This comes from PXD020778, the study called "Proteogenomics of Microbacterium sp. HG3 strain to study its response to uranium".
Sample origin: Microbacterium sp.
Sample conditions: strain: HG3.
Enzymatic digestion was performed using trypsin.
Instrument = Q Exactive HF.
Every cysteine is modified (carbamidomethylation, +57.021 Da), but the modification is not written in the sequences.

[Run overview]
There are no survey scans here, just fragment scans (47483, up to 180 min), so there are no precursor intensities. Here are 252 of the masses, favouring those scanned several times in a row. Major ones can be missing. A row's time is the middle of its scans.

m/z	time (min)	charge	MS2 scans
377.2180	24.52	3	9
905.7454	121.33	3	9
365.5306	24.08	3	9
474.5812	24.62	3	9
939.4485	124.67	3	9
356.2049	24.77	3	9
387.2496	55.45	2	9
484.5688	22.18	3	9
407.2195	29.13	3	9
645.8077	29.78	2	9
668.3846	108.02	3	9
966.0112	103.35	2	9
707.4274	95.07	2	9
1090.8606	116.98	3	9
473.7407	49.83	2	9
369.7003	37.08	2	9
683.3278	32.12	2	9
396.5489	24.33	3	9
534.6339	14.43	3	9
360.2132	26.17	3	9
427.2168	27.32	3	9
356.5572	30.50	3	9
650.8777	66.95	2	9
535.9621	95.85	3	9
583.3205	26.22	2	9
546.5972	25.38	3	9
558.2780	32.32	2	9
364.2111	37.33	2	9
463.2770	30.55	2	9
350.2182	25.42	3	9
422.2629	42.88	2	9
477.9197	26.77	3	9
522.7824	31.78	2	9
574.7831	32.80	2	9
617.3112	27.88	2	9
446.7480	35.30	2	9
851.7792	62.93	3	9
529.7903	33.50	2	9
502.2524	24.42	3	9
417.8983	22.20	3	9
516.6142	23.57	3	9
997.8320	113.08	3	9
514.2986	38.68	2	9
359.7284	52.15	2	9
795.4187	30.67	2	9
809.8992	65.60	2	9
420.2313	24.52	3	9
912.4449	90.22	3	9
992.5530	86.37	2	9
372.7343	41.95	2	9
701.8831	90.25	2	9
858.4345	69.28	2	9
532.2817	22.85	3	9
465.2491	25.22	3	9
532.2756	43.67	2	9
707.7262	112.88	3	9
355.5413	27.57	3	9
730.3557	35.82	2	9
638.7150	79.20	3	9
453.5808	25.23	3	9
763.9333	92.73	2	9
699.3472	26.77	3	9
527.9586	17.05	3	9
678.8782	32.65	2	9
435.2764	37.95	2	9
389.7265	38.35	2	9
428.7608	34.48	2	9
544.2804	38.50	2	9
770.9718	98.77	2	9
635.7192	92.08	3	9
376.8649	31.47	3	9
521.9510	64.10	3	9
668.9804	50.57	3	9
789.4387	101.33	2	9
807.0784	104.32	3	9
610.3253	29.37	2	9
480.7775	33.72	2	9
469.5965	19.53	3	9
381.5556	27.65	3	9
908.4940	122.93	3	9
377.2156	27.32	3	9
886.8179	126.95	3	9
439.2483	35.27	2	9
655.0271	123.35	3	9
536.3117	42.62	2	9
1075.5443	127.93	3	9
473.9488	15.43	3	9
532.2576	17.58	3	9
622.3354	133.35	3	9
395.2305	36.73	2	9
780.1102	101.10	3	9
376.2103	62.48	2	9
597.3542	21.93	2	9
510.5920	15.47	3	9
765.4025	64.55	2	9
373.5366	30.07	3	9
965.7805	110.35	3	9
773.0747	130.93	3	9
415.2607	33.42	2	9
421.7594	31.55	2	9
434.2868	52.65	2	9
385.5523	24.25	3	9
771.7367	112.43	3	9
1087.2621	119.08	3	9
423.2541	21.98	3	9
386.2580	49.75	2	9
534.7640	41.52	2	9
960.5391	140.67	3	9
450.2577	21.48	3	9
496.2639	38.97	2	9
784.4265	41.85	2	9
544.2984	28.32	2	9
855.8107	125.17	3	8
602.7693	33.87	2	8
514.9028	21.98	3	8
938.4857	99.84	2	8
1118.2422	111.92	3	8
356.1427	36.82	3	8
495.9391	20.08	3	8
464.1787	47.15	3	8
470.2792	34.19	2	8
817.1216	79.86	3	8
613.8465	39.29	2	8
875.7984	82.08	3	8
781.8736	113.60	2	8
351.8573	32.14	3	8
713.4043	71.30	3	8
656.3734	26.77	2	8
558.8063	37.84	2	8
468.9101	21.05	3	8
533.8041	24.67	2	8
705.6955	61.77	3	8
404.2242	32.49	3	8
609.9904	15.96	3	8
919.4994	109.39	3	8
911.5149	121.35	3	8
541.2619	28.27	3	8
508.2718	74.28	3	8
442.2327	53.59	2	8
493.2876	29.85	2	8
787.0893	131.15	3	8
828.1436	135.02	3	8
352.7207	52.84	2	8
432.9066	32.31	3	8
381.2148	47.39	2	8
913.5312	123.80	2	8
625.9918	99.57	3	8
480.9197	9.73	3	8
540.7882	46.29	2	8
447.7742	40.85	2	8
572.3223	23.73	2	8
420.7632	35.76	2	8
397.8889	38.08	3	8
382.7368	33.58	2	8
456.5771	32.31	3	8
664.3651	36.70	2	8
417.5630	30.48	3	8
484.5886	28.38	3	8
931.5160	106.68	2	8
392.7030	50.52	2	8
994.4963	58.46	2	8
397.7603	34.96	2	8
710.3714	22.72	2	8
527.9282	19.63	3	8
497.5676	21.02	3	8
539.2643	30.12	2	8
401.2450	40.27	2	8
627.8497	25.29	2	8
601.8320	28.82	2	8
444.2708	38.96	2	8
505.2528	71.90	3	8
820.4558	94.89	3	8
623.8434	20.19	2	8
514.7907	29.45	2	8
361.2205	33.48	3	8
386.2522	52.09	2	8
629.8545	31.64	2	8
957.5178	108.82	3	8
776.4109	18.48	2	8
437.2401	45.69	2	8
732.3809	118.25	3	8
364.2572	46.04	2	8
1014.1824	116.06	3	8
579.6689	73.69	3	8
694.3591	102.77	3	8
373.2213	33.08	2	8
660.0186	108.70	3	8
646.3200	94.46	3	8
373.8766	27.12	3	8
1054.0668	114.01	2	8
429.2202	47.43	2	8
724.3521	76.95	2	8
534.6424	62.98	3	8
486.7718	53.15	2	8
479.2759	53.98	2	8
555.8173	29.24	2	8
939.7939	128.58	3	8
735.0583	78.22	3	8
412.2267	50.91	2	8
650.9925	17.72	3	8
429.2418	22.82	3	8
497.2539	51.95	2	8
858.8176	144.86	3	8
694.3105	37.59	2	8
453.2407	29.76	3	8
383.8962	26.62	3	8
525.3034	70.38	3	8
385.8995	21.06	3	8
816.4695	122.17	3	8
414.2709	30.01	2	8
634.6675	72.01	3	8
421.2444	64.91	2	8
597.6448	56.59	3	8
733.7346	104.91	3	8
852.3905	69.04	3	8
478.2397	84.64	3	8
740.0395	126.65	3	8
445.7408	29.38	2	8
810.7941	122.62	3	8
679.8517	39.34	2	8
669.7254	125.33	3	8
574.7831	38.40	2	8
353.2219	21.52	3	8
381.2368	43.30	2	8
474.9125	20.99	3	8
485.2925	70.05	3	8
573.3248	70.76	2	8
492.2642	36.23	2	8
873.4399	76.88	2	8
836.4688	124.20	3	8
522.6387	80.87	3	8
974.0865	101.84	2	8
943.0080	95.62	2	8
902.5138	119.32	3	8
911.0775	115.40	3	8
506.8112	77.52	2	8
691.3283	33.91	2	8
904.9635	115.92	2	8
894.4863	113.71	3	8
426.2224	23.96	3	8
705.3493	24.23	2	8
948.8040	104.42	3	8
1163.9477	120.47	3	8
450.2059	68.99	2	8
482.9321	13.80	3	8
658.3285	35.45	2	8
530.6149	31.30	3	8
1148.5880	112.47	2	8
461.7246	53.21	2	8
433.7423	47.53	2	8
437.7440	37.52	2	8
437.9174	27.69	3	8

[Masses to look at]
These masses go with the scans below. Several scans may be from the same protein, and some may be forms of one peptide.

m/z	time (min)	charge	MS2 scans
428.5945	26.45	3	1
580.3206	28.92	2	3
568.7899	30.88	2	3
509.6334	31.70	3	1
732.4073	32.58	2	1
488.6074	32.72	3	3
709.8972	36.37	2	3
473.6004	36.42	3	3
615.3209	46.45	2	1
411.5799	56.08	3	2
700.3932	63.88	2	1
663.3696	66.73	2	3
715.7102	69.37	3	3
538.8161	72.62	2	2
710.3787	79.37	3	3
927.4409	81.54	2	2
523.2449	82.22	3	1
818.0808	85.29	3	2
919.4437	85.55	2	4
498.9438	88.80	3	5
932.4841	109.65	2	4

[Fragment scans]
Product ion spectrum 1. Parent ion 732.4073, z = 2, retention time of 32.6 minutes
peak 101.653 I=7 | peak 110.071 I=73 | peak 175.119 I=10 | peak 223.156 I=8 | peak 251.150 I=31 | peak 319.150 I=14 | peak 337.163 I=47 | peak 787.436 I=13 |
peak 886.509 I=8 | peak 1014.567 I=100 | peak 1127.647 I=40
Candidate peptides:
- AQHLGAVNSINLAR - highly likely, 90%
From: Threonine synthase (thrC, A0A4Y4B651, Microbacterium maritypicum)
Ions assigned: 110.071 [H immonium], 175.119 [y1], 223.156 [HL-CO internal], 251.150 [HL internal], 319.150 [b3-H2O], 337.163 [b3], 787.436 [y7], 886.509 [y8], 1014.567 [y10], 1127.647 [y11]

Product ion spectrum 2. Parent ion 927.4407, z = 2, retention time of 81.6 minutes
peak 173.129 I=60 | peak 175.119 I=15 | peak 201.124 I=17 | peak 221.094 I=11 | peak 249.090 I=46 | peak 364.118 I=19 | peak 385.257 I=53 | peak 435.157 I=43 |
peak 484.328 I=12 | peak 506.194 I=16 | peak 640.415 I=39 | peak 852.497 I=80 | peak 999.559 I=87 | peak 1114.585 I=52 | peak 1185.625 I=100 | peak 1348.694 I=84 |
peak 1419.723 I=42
Candidate peptides:
- M(+15.99)TDAAYADFPDGVVPLR - almost certain, 99%
From: Threonine synthase (thrC, A0A4Y4B651, Microbacterium maritypicum)
Ions assigned: 175.119 [y1], 221.094 [a2], 249.090 [b2], 364.118 [b3], 385.257 [y3], 435.157 [b4], 484.328 [y4], 506.194 [b5], 640.415 [y6], 852.497 [y8], 999.559 [y9], 1114.585 [y10], 1185.625 [y11], 1348.694 [y12], 1419.723 [y13]

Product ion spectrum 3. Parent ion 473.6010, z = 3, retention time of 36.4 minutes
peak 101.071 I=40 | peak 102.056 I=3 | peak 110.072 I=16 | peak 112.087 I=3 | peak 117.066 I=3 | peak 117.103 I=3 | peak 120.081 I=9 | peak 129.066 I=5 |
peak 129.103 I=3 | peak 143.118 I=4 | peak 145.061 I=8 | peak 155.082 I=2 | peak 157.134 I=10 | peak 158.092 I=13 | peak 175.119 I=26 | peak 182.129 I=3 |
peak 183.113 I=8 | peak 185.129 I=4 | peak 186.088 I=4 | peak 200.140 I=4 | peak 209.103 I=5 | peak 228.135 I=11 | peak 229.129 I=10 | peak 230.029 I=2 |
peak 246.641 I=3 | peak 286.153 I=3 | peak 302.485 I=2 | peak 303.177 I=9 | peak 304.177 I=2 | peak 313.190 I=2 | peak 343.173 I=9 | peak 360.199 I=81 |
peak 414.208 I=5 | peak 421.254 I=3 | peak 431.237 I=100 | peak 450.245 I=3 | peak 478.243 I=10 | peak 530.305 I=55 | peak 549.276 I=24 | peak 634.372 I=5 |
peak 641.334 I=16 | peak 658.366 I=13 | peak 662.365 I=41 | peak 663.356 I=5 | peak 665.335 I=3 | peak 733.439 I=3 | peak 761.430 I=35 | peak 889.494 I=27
Candidate peptides:
- SGPVHALVQVAGGAR - almost certain, 99%
From: SDR family oxidoreductase (NMQ05_11115, A0ACD4B2B6, Microbacterium maritypicum)
Ions assigned: 101.071 [Q immonium], 110.072 [H immonium], 112.087 [R-NH3 immonium], 117.066 [a2], 129.066 [AG internal], 145.061 [b2], 155.082 [GP internal], 157.134 [AL-CO internal], 158.092 [y1-NH3], 175.119 [y1], 185.129 [AL internal], 186.088 [AGG internal], 200.140 [VQ-CO internal], 209.103 [HA internal], 228.135 [VQ internal], 229.129 [y2-NH3], 286.153 [y3-NH3], 303.177 [y3], 343.173 [y4-NH3], 360.199 [y4], 414.208 [y5-NH3], 421.254 [VHAL internal], 431.237 [y5], 450.245 [a5], 478.243 [b5], 530.305 [y6], 549.276 [b6], 634.372 [a7], 641.334 [y7-NH3], 658.366 [y7], 662.365 [b7], 733.439 [a8], 761.430 [b8], 889.494 [b9]

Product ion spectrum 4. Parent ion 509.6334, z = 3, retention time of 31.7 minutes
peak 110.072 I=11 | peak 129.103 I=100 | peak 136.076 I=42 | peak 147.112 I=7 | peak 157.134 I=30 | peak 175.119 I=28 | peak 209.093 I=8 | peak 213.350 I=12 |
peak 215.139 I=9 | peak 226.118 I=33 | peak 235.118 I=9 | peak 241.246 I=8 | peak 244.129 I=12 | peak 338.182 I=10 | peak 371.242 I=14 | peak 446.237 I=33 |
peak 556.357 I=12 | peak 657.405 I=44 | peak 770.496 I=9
Candidate peptides:
- DKILESALTGKPVR - about even, 45%
- DKILESAITGKPVR - about even, 45%
Leucine and isoleucine cannot be told apart here.
From: DUF3039 domain-containing protein (NS220_15740, A0A147ETE1, Microbacterium testaceum)
Ions assigned under the best match: 175.119 [y1], 226.118 [b2-H2O], 244.129 [b2], 371.242 [y3], 556.357 [y5], 657.405 [y6], 770.496 [y7]

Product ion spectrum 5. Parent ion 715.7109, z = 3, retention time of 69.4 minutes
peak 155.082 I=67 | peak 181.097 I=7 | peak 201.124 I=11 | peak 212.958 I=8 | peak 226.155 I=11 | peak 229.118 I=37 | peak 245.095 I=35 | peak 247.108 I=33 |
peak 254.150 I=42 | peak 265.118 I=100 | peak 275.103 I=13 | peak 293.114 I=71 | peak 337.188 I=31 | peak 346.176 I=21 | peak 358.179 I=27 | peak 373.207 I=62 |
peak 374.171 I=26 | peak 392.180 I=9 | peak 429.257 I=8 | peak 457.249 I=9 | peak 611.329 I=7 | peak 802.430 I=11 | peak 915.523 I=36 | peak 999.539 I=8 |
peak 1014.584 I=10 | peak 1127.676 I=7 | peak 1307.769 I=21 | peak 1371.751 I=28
Candidate peptides:
- EYVEPGVPM(+15.99)LVLETAKPEK - highly likely, 90%
From: Threonine synthase (thrC, A0A4Y4B651, Microbacterium maritypicum)
Ions assigned: 155.082 [PG internal], 201.124 [VE-CO internal], 226.155 [KP internal], 229.118 [VE internal], 245.095 [PM(+15.99) internal], 254.150 [PGV internal], 265.118 [a2], 275.103 [b2-H2O], 293.114 [b2], 358.179 [PM(+15.99)L internal], 373.207 [y3], 374.171 [b3-H2O], 392.180 [b3], 457.249 [VPM(+15.99)L internal], 802.430 [y7], 915.523 [y8], 999.539 [y18-H2O(2+)], 1014.584 [y9], 1127.676 [y10], 1371.751 [y12]

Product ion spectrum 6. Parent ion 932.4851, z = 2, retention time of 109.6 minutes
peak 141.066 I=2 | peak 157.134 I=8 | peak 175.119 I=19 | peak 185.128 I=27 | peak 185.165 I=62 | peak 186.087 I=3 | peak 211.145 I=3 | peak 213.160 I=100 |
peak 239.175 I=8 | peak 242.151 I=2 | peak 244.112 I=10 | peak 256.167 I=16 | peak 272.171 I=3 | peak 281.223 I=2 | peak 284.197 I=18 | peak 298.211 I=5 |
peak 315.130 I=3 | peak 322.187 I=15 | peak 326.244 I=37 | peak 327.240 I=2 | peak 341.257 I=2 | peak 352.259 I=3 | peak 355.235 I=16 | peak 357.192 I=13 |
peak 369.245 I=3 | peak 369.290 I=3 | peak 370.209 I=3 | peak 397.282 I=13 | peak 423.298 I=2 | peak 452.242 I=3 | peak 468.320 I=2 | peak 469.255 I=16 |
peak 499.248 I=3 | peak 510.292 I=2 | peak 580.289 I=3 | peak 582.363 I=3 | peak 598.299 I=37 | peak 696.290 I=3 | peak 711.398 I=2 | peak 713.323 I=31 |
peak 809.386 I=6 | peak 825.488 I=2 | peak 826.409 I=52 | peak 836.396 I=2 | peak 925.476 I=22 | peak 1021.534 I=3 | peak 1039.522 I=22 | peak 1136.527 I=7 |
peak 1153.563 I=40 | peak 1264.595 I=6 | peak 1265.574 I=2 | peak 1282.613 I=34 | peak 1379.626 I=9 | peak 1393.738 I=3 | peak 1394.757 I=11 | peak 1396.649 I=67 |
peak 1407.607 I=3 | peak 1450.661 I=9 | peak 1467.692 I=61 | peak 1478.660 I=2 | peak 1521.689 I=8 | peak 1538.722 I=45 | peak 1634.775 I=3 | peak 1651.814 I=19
Candidate peptides:
- LVLAANENNVLDEFFR - almost certain, 99%
From: Threonine synthase (thrC, A0A4Y4B651, Microbacterium maritypicum)
Ions assigned: 157.134 [LA-CO internal], 175.119 [y1], 185.128 [LA internal], 185.165 [a2], 186.087 [AN internal], 213.160 [b2], 256.167 [LAA internal], 284.197 [VLA internal], 315.130 [ANE internal], 322.187 [y2], 326.244 [b3], 355.235 [VLAA internal], 370.209 [LAAN internal], 397.282 [b4], 468.320 [b5], 469.255 [y3], 580.289 [y4-H2O], 582.363 [b6], 598.299 [y4], 711.398 [b7], 713.323 [y5], 809.386 [y6-NH3], 826.409 [y6], 925.476 [y7], 1021.534 [b10-NH3], 1039.522 [y8], 1136.527 [y9-NH3], 1153.563 [y9], 1264.595 [y10-H2O], 1265.574 [y10-NH3], 1282.613 [y10], 1379.626 [y11-NH3], 1396.649 [y11], 1450.661 [y12-NH3], 1467.692 [y12], 1521.689 [y13-NH3], 1538.722 [y13], 1634.775 [y14-NH3], 1651.814 [y14]

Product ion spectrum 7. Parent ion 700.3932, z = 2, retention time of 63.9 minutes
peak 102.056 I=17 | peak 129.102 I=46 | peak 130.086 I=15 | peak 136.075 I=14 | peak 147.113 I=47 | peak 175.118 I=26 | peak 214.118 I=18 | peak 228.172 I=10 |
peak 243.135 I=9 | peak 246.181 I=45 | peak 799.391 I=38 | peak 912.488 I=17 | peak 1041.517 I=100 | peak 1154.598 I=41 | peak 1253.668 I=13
Candidate peptides:
- RAEAEELLEIVK - highly likely, 90%
Ions assigned: 102.056 [E immonium], 129.102 [y1-H2O], 130.086 [y1-NH3], 147.113 [y1], 228.172 [y2-H2O], 243.135 [EL internal], 246.181 [y2], 799.391 [b7], 912.488 [b8], 1041.517 [b9], 1154.598 [b10], 1253.668 [b11]

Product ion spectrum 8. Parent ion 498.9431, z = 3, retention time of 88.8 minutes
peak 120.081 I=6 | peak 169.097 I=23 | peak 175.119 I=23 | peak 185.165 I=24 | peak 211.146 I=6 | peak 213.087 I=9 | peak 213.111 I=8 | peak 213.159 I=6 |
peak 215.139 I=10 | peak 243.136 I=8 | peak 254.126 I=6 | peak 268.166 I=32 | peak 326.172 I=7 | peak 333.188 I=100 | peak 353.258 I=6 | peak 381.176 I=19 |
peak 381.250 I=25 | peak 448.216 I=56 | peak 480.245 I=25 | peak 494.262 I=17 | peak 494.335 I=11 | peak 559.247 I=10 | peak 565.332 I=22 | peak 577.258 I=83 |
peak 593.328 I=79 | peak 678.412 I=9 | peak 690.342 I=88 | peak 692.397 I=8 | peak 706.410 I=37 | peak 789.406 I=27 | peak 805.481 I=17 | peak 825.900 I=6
Candidate peptides:
- LPDPAVLVLEDGTR - almost certain, 99%
From: Carbamoyl phosphate synthase small chain (carA, A0A4Y4B5E5, Microbacterium maritypicum)
Ions assigned: 169.097 [PA internal], 175.119 [y1], 185.165 [VL-CO internal], 211.146 [b2], 213.087 [PD internal], 213.159 [VL internal], 215.139 [LE-CO internal], 243.136 [LE internal], 268.166 [PAV internal], 326.172 [b3], 333.188 [y3], 381.176 [PDPA internal], 381.250 [PAVL internal], 448.216 [y4], 480.245 [PDPAV internal], 494.262 [b5], 559.247 [y5-H2O], 565.332 [a6], 577.258 [y5], 593.328 [b6], 690.342 [y6], 706.410 [b7], 789.406 [y7], 805.481 [b8]

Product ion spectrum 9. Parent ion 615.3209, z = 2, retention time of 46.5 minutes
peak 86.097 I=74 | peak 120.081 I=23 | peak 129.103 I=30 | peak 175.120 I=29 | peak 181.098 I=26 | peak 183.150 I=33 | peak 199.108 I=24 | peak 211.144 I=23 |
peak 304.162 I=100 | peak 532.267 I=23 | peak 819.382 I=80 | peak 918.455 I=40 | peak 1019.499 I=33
Candidate peptides:
- IPTVSAELDER - almost certain, 99%
From: M20/M25/M40 family metallo-hydrolase (NMQ05_03485, A0ACD4BBF7, Microbacterium maritypicum)
Ions assigned: 86.097 [L/I immonium], 175.120 [y1], 181.098 [PT-H2O internal], 183.150 [a2], 199.108 [PT internal], 211.144 [b2], 304.162 [y2], 532.267 [y4], 819.382 [y7], 918.455 [y8], 1019.499 [y9]

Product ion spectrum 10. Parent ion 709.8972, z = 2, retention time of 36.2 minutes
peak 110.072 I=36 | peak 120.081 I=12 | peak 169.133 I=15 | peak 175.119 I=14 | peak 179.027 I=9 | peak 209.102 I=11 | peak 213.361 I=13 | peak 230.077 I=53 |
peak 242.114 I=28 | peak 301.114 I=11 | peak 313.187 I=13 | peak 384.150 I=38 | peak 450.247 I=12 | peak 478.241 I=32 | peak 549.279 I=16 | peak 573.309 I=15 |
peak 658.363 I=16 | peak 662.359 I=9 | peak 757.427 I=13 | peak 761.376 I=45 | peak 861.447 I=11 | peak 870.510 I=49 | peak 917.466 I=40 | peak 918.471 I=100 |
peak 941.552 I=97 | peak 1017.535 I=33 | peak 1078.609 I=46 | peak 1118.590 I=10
The same neutral mass as scan 3, in a different charge state and at about the same time. The peaks in common include scan 3's b5, b6, b7, y1 and y7.
Candidate peptides:
- SGPVHALVQVAGGAR - almost certain, 99%
From: SDR family oxidoreductase (NMQ05_11115, A0ACD4B2B6, Microbacterium maritypicum)
Ions assigned: 110.072 [H immonium], 175.119 [y1], 209.102 [HA internal], 242.114 [b3], 450.247 [a5], 478.241 [b5], 549.279 [b6], 658.363 [y7], 662.359 [b7], 757.427 [y8], 870.510 [y9], 941.552 [y10], 1078.609 [y11]
Another precursor seems to contribute: DNATVGVGMGQVNR (2+), giving 230.077 [b2], 301.114 [b3], 573.309 [y5], 761.376 [y7], 917.466 [y9]

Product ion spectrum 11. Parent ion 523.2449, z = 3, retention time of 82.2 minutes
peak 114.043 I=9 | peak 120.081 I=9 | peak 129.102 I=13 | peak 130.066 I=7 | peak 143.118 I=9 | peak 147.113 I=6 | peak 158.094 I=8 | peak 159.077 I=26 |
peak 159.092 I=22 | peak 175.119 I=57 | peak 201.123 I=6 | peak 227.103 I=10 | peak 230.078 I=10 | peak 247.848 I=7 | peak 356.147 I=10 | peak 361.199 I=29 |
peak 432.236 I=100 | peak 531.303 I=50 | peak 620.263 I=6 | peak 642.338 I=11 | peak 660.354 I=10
Candidate peptides: unassigned

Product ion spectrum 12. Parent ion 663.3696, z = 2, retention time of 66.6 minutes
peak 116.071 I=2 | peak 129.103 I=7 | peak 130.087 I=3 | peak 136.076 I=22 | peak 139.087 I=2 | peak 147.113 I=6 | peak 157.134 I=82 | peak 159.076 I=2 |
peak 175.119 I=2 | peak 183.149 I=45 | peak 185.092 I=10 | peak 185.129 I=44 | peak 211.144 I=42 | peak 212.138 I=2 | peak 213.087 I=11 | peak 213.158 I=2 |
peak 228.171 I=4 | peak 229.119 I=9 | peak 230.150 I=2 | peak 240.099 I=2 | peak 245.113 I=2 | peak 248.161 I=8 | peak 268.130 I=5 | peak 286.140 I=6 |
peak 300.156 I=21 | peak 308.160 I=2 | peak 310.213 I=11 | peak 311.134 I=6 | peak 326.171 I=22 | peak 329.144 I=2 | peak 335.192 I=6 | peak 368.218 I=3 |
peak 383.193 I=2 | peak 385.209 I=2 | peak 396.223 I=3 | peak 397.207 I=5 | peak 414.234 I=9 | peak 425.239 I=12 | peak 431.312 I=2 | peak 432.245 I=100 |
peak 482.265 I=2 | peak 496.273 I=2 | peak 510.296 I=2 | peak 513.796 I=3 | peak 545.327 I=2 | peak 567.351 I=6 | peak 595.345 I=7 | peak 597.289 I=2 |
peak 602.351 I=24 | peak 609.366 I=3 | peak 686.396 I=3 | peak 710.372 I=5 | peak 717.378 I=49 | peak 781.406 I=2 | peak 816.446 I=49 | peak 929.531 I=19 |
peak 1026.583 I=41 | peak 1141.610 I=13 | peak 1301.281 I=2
Candidate peptides:
- ALDPLVDGIPSTK - almost certain, 99%
From: Imidazoleglycerol-phosphate dehydratase (hisB, A0A147F3L5, Microbacterium testaceum)
Ions assigned: 129.103 [y1-H2O], 130.087 [y1-NH3], 147.113 [y1], 157.134 [a2], 183.149 [PL-CO internal], 185.092 [PS internal], 185.129 [b2], 211.144 [PL internal], 213.087 [DP internal], 213.158 [LV internal], 229.119 [LD internal], 230.150 [y2-H2O], 248.161 [y2], 286.140 [DGI internal], 300.156 [b3], 310.213 [PLV internal], 326.171 [LDP internal], 335.192 [y3], 383.193 [DGIP internal], 385.209 [LVDG internal], 397.207 [b4], 414.234 [y4-H2O], 425.239 [DPLV internal], 432.245 [y4], 482.265 [PLVDG internal], 510.296 [b5], 513.796 [y10(2+)], 545.327 [y5], 595.345 [PLVDGI internal], 602.351 [y6], 609.366 [b6], 717.378 [y7], 781.406 [b8], 816.446 [y8], 929.531 [y9], 1026.583 [y10], 1141.610 [y11]

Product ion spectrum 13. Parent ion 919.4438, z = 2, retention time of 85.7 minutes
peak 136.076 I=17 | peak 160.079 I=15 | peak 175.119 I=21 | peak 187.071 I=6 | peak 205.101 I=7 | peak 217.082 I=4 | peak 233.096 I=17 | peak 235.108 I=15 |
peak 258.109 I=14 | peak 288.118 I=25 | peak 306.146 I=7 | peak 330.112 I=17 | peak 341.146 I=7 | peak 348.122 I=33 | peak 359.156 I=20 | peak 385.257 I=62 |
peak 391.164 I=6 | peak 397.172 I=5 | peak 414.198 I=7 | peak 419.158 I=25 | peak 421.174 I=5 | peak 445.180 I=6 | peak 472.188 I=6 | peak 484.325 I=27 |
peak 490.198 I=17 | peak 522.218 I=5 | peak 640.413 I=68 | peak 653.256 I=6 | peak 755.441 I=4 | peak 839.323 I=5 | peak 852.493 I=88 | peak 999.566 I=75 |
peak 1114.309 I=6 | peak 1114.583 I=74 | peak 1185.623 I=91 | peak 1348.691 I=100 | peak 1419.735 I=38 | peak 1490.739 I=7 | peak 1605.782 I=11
Against scan 2, this peptide measures about 15.99 Da lighter. Shared peaks include scan 2's y4, y6, y8, y9, y10, y11, y12 and y13. Shifted by that mass: scan 2's b2 to 233.096, b3 to 348.122, b4 to 419.158, b5 to 490.198.
Candidate peptides:
- MTDAAYADFPDGVVPLR - almost certain, 99%
From: Threonine synthase (thrC, A0A4Y4B651, Microbacterium maritypicum)
Ions assigned: 136.076 [Y immonium], 175.119 [y1], 187.071 [DA internal], 205.101 [a2], 217.082 [TD internal], 233.096 [b2], 235.108 [AY internal], 258.109 [DAA internal], 288.118 [TDA internal], 306.146 [AAY internal], 330.112 [b3-H2O], 348.122 [b3], 359.156 [TDAA internal], 385.257 [y3], 391.164 [a4], 419.158 [b4], 421.174 [DAAY internal], 472.188 [b5-H2O], 484.325 [y4], 490.198 [b5], 640.413 [y6], 653.256 [b6], 755.441 [y7], 839.323 [b8], 852.493 [y8], 999.566 [y9], 1114.583 [y10], 1185.623 [y11], 1348.691 [y12], 1419.735 [y13], 1490.739 [y14], 1605.782 [y15]

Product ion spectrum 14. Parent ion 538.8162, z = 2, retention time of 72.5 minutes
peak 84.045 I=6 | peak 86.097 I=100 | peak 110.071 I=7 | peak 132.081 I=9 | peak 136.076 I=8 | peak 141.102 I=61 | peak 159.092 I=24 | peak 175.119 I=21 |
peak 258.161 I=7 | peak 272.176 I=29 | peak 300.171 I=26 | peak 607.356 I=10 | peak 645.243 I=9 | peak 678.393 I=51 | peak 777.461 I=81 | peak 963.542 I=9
Candidate peptides:
- IWVAGYIVR - almost certain, 99%
From: Carbamoyl phosphate synthase small chain (carA, A0A4Y4B5E5, Microbacterium maritypicum)
Ions assigned: 86.097 [L/I immonium], 136.076 [Y immonium], 159.092 [W immonium], 175.119 [y1], 272.176 [a2], 300.171 [b2], 607.356 [y5], 678.393 [y6], 777.461 [y7], 963.542 [y8]

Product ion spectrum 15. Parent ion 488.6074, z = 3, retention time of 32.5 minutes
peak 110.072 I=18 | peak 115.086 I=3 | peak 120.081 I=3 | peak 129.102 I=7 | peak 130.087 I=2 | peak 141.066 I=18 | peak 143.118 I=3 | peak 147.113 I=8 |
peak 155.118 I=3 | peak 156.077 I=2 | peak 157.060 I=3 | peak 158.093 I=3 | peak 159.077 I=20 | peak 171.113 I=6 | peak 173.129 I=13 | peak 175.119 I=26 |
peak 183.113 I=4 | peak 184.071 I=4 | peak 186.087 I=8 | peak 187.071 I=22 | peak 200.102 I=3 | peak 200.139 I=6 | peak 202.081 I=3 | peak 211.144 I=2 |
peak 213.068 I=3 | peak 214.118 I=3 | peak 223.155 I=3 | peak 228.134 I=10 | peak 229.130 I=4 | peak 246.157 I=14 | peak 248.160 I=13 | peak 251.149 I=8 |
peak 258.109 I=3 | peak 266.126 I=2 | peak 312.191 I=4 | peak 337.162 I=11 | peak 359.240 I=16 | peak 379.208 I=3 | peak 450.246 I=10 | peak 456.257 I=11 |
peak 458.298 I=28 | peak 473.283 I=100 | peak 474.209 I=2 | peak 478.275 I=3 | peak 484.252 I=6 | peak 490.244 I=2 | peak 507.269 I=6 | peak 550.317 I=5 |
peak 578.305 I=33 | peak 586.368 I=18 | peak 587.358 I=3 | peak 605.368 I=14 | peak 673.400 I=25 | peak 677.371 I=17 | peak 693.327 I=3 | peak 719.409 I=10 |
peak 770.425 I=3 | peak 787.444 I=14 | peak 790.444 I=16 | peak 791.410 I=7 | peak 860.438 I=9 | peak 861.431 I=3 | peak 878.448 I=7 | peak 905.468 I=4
The same neutral mass as scan 1, in a different charge state and at about the same time. Shared peaks include that scan's b3, y1 and y7.
Candidate peptides:
- AQHLGAVNSINLAR - almost certain, 99%
From: Threonine synthase (thrC, A0A4Y4B651, Microbacterium maritypicum)
Ions assigned: 110.072 [H immonium], 143.118 [LG-CO internal], 158.093 [y1-NH3], 171.113 [LG internal], 175.119 [y1], 184.071 [NS-H2O internal], 200.102 [b2], 200.139 [IN-CO internal], 202.081 [NS internal], 214.118 [VN internal], 223.155 [HL-CO internal], 228.134 [IN internal], 229.130 [y2-NH3], 246.157 [y2], 251.149 [HL internal], 266.126 [QH internal], 337.162 [b3], 359.240 [y3], 379.208 [QHL internal], 450.246 [b4], 456.257 [y4-NH3], 473.283 [y4], 490.244 [b5-NH3], 507.269 [b5], 578.305 [b6], 586.368 [y5], 673.400 [y6], 677.371 [b7], 787.444 [y7], 791.410 [b8], 860.438 [b9-H2O], 878.448 [b9]
Another precursor seems to contribute: ADANFPITK (2+), giving 147.113 [y1], 187.071 [b2], 248.160 [y2], 258.109 [b3], 458.298 [y4], 605.368 [y5], 719.409 [y6], 790.444 [y7], 905.468 [y8]

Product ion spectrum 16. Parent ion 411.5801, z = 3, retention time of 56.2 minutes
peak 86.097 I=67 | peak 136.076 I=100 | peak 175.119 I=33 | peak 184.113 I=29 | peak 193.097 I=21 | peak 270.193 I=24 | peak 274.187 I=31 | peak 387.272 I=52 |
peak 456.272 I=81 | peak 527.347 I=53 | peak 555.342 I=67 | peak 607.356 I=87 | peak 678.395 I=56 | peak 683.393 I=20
Relative to scan 14, this peptide measures about 156.10 Da heavier. Recurring here: scan 14's y1, y5 and y6. Moved by the same mass: that scan's b2 to 456.272 (b3 here).
Candidate peptides:
- RIWVAGYIVR - almost certain, 99%
From: Carbamoyl phosphate synthase small chain (carA, A0A4Y4B5E5, Microbacterium maritypicum)
Ions assigned: 86.097 [L/I immonium], 136.076 [Y immonium], 175.119 [y1], 270.193 [b2], 274.187 [y2], 387.272 [y3], 456.272 [b3], 527.347 [a4], 555.342 [b4], 607.356 [y5], 678.395 [y6], 683.393 [b6]

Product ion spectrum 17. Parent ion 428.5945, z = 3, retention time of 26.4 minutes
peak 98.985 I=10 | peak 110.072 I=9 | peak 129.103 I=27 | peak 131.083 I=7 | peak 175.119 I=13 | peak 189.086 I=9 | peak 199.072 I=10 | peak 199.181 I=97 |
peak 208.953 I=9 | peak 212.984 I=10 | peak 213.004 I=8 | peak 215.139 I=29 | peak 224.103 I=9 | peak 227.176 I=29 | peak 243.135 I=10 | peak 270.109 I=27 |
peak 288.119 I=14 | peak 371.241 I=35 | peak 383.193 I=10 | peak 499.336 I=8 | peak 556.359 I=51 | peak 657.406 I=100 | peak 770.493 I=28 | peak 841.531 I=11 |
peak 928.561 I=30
Candidate peptides:
- ILESALTGKPVR - about even, 50%
- ILESAITGKPVR - about even, 50%
Leucine and isoleucine cannot be told apart here.
From: DUF3039 domain-containing protein (NS220_15740, A0A147ETE1, Microbacterium testaceum)
Ions assigned under the best match: 175.119 [y1], 199.181 [a2], 215.139 [LT internal], 227.176 [b2], 243.135 [LE internal], 270.109 [ESA-H2O internal], 288.119 [ESA internal], 371.241 [y3], 499.336 [y4], 556.359 [y5], 657.406 [y6], 770.493 [y7], 841.531 [y8], 928.561 [y9]

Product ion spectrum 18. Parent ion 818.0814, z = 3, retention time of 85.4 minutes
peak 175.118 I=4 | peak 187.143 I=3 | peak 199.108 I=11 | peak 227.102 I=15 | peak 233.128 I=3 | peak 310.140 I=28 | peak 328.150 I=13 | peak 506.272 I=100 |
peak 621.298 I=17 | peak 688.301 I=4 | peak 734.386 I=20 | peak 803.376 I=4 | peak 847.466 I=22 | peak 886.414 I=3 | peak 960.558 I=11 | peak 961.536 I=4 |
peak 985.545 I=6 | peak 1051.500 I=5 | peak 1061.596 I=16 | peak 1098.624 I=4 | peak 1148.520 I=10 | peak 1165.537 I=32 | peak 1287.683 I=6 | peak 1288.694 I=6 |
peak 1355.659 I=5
Candidate peptides:
- VSGPHGPGNTFNPETLLLDPYAR - highly likely, 90%
Ions assigned: 175.118 [y1], 199.108 [PE-CO internal], 227.102 [PE internal], 310.140 [PET-H2O internal], 328.150 [PET internal], 506.272 [y4], 621.298 [y5], 734.386 [y6], 803.376 [b9], 847.466 [y7], 886.414 [b10-H2O], 960.558 [y8], 1051.500 [b11], 1061.596 [y9], 1148.520 [b12-NH3], 1165.537 [b12], 1287.683 [y11], 1288.694 [y11 13C]

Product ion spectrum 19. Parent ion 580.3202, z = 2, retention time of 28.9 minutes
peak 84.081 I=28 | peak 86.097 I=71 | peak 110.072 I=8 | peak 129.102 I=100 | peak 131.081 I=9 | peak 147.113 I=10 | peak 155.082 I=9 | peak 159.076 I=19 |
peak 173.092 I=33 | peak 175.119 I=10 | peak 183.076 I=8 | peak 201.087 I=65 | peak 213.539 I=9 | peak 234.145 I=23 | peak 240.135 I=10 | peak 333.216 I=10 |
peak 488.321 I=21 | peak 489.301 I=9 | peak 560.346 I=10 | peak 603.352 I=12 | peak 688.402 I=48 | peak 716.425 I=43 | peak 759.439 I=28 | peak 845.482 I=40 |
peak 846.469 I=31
Candidate peptides:
- EALSAGAAGVVSK - almost certain, 99%
Ions assigned: 84.081 [K-NH3 immonium], 86.097 [L/I immonium], 129.102 [y1-H2O], 131.081 [SA-CO internal], 147.113 [y1], 159.076 [SA internal], 173.092 [a2], 183.076 [b2-H2O], 201.087 [b2], 234.145 [y2], 333.216 [y3], 489.301 [y5], 560.346 [y6], 688.402 [y8], 759.439 [y9], 846.469 [y10]

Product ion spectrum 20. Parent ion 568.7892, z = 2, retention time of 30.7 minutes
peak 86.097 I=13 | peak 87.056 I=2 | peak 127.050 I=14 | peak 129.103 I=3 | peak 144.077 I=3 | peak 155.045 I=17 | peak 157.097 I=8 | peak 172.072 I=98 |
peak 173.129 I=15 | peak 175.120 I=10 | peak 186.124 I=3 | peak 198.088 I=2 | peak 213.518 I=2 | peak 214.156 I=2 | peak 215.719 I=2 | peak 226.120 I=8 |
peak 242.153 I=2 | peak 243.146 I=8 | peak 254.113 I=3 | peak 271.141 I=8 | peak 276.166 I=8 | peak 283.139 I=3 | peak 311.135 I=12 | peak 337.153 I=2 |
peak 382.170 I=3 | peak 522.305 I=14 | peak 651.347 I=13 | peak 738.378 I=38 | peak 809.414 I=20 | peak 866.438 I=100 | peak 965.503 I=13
Candidate peptides:
- GNVGASEFVTR - almost certain, 99%
Ions assigned: 87.056 [N immonium], 129.103 [VG-CO internal], 144.077 [a2], 155.045 [b2-NH3], 157.097 [VG internal], 172.072 [b2], 175.120 [y1], 243.146 [a3], 254.113 [b3-NH3], 271.141 [b3], 276.166 [y2], 311.135 [b4-NH3], 382.170 [b5-NH3], 522.305 [y4], 651.347 [y5], 738.378 [y6], 809.414 [y7], 866.438 [y8], 965.503 [y9]

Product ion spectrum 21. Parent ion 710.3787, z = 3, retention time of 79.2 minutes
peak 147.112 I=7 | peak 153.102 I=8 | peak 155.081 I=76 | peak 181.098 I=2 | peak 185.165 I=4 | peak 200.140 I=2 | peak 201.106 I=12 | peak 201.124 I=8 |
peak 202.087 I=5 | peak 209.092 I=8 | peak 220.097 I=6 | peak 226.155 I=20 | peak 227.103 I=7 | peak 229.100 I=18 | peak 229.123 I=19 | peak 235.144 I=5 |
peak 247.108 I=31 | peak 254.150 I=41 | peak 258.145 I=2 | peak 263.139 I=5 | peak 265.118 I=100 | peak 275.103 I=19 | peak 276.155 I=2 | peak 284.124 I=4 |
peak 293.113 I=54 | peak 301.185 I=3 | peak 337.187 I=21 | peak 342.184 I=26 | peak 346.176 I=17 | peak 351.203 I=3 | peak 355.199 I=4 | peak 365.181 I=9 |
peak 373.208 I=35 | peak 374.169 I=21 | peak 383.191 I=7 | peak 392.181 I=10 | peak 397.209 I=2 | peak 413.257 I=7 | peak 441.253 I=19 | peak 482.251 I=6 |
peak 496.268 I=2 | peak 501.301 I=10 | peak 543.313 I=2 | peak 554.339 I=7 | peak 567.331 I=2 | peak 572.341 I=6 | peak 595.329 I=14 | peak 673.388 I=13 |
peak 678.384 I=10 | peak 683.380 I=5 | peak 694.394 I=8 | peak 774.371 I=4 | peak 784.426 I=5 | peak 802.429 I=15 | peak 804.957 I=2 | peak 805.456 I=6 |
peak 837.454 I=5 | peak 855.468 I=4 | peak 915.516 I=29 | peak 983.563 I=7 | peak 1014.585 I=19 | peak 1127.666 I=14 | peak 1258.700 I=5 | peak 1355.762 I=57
Compared with scan 5, this peptide measures about 16.00 Da lighter. Recurring here: scan 5's b2, b3, y3, y7, y8, y9 and y10. Moved by the same mass: scan 5's y12 to 1355.762.
Candidate peptides:
- EYVEPGVPMLVLETAKPEK - almost certain, 99%
From: Threonine synthase (thrC, A0A4Y4B651, Microbacterium maritypicum)
Ions assigned: 147.112 [y1], 155.081 [PG internal], 200.140 [AK internal], 201.106 [PM-CO internal], 209.092 [EP-H2O internal], 226.155 [KP internal], 227.103 [EP internal], 229.100 [PM internal], 235.144 [YV-CO internal], 254.150 [PGV internal], 258.145 [y2-H2O], 263.139 [YV internal], 265.118 [a2], 275.103 [b2-H2O], 276.155 [y2], 284.124 [EPG internal], 293.113 [b2], 301.185 [TAK internal], 342.184 [PML internal], 351.203 [PGVP internal], 355.199 [y3-H2O], 373.208 [y3], 374.169 [b3-H2O], 383.191 [VEPG internal], 392.181 [b3], 441.253 [VPML internal], 501.301 [y4], 554.339 [PMLVL internal], 572.341 [y5], 595.329 [PGVPML internal], 673.388 [y6], 678.384 [y12(2+)], 683.380 [PMLVLE internal], 774.371 [b7], 784.426 [y7-H2O], 802.429 [y7], 804.957 [y15(2+)], 915.516 [y8], 1014.585 [y9], 1127.666 [y10], 1258.700 [y11], 1355.762 [y12]

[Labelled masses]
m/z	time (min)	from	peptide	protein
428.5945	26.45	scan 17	ILESALTGKPVR (I or L uncertain)	DUF3039 domain-containing protein (A0A147ETE1)
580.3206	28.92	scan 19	EALSAGAAGVVSK	-
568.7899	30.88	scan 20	GNVGASEFVTR	-
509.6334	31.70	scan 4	DKILESALTGKPVR (I or L uncertain)	DUF3039 domain-containing protein (A0A147ETE1)
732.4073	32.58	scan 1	AQHLGAVNSINLAR	thrC
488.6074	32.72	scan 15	AQHLGAVNSINLAR	thrC
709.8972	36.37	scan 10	SGPVHALVQVAGGAR	SDR family oxidoreductase (A0ACD4B2B6)
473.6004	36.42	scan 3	SGPVHALVQVAGGAR	SDR family oxidoreductase (A0ACD4B2B6)
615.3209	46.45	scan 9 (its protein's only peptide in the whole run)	IPTVSAELDER	M20/M25/M40 family metallo-hydrolase (A0ACD4BBF7) (rests on one peptide)
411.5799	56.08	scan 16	RIWVAGYIVR	carA
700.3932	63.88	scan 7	RAEAEELLEIVK	-
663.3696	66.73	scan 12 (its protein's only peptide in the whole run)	ALDPLVDGIPSTK	hisB (rests on one peptide)
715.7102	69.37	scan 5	EYVEPGVPM(+15.99)LVLETAKPEK	thrC
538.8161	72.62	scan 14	IWVAGYIVR	carA
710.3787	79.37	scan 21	EYVEPGVPMLVLETAKPEK	thrC
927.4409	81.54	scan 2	M(+15.99)TDAAYADFPDGVVPLR	thrC
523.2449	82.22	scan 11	unassigned	-
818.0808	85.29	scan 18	VSGPHGPGNTFNPETLLLDPYAR	-
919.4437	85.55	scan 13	MTDAAYADFPDGVVPLR	thrC
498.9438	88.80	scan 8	LPDPAVLVLEDGTR	carA
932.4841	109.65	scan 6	LVLAANENNVLDEFFR	thrC

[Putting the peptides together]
- Scans 1, 2, 5, 6, 13, 15 and 21: 4 peptides of Threonine synthase (thrC, A0A4Y4B651, Microbacterium maritypicum). These scans cover residues 74-90, 211-224, 276-291 and 400-418 of its 467 residues.
- Scans 4 and 17: 2 peptides of DUF3039 domain-containing protein (NS220_15740, A0A147ETE1, Microbacterium testaceum). These scans cover residues 44-57 of its 88 residues.
- Scans 8, 14 and 16: 3 peptides of Carbamoyl phosphate synthase small chain (carA, A0A4Y4B5E5, Microbacterium maritypicum). These scans cover residues 15-28 and 88-97 of its 392 residues.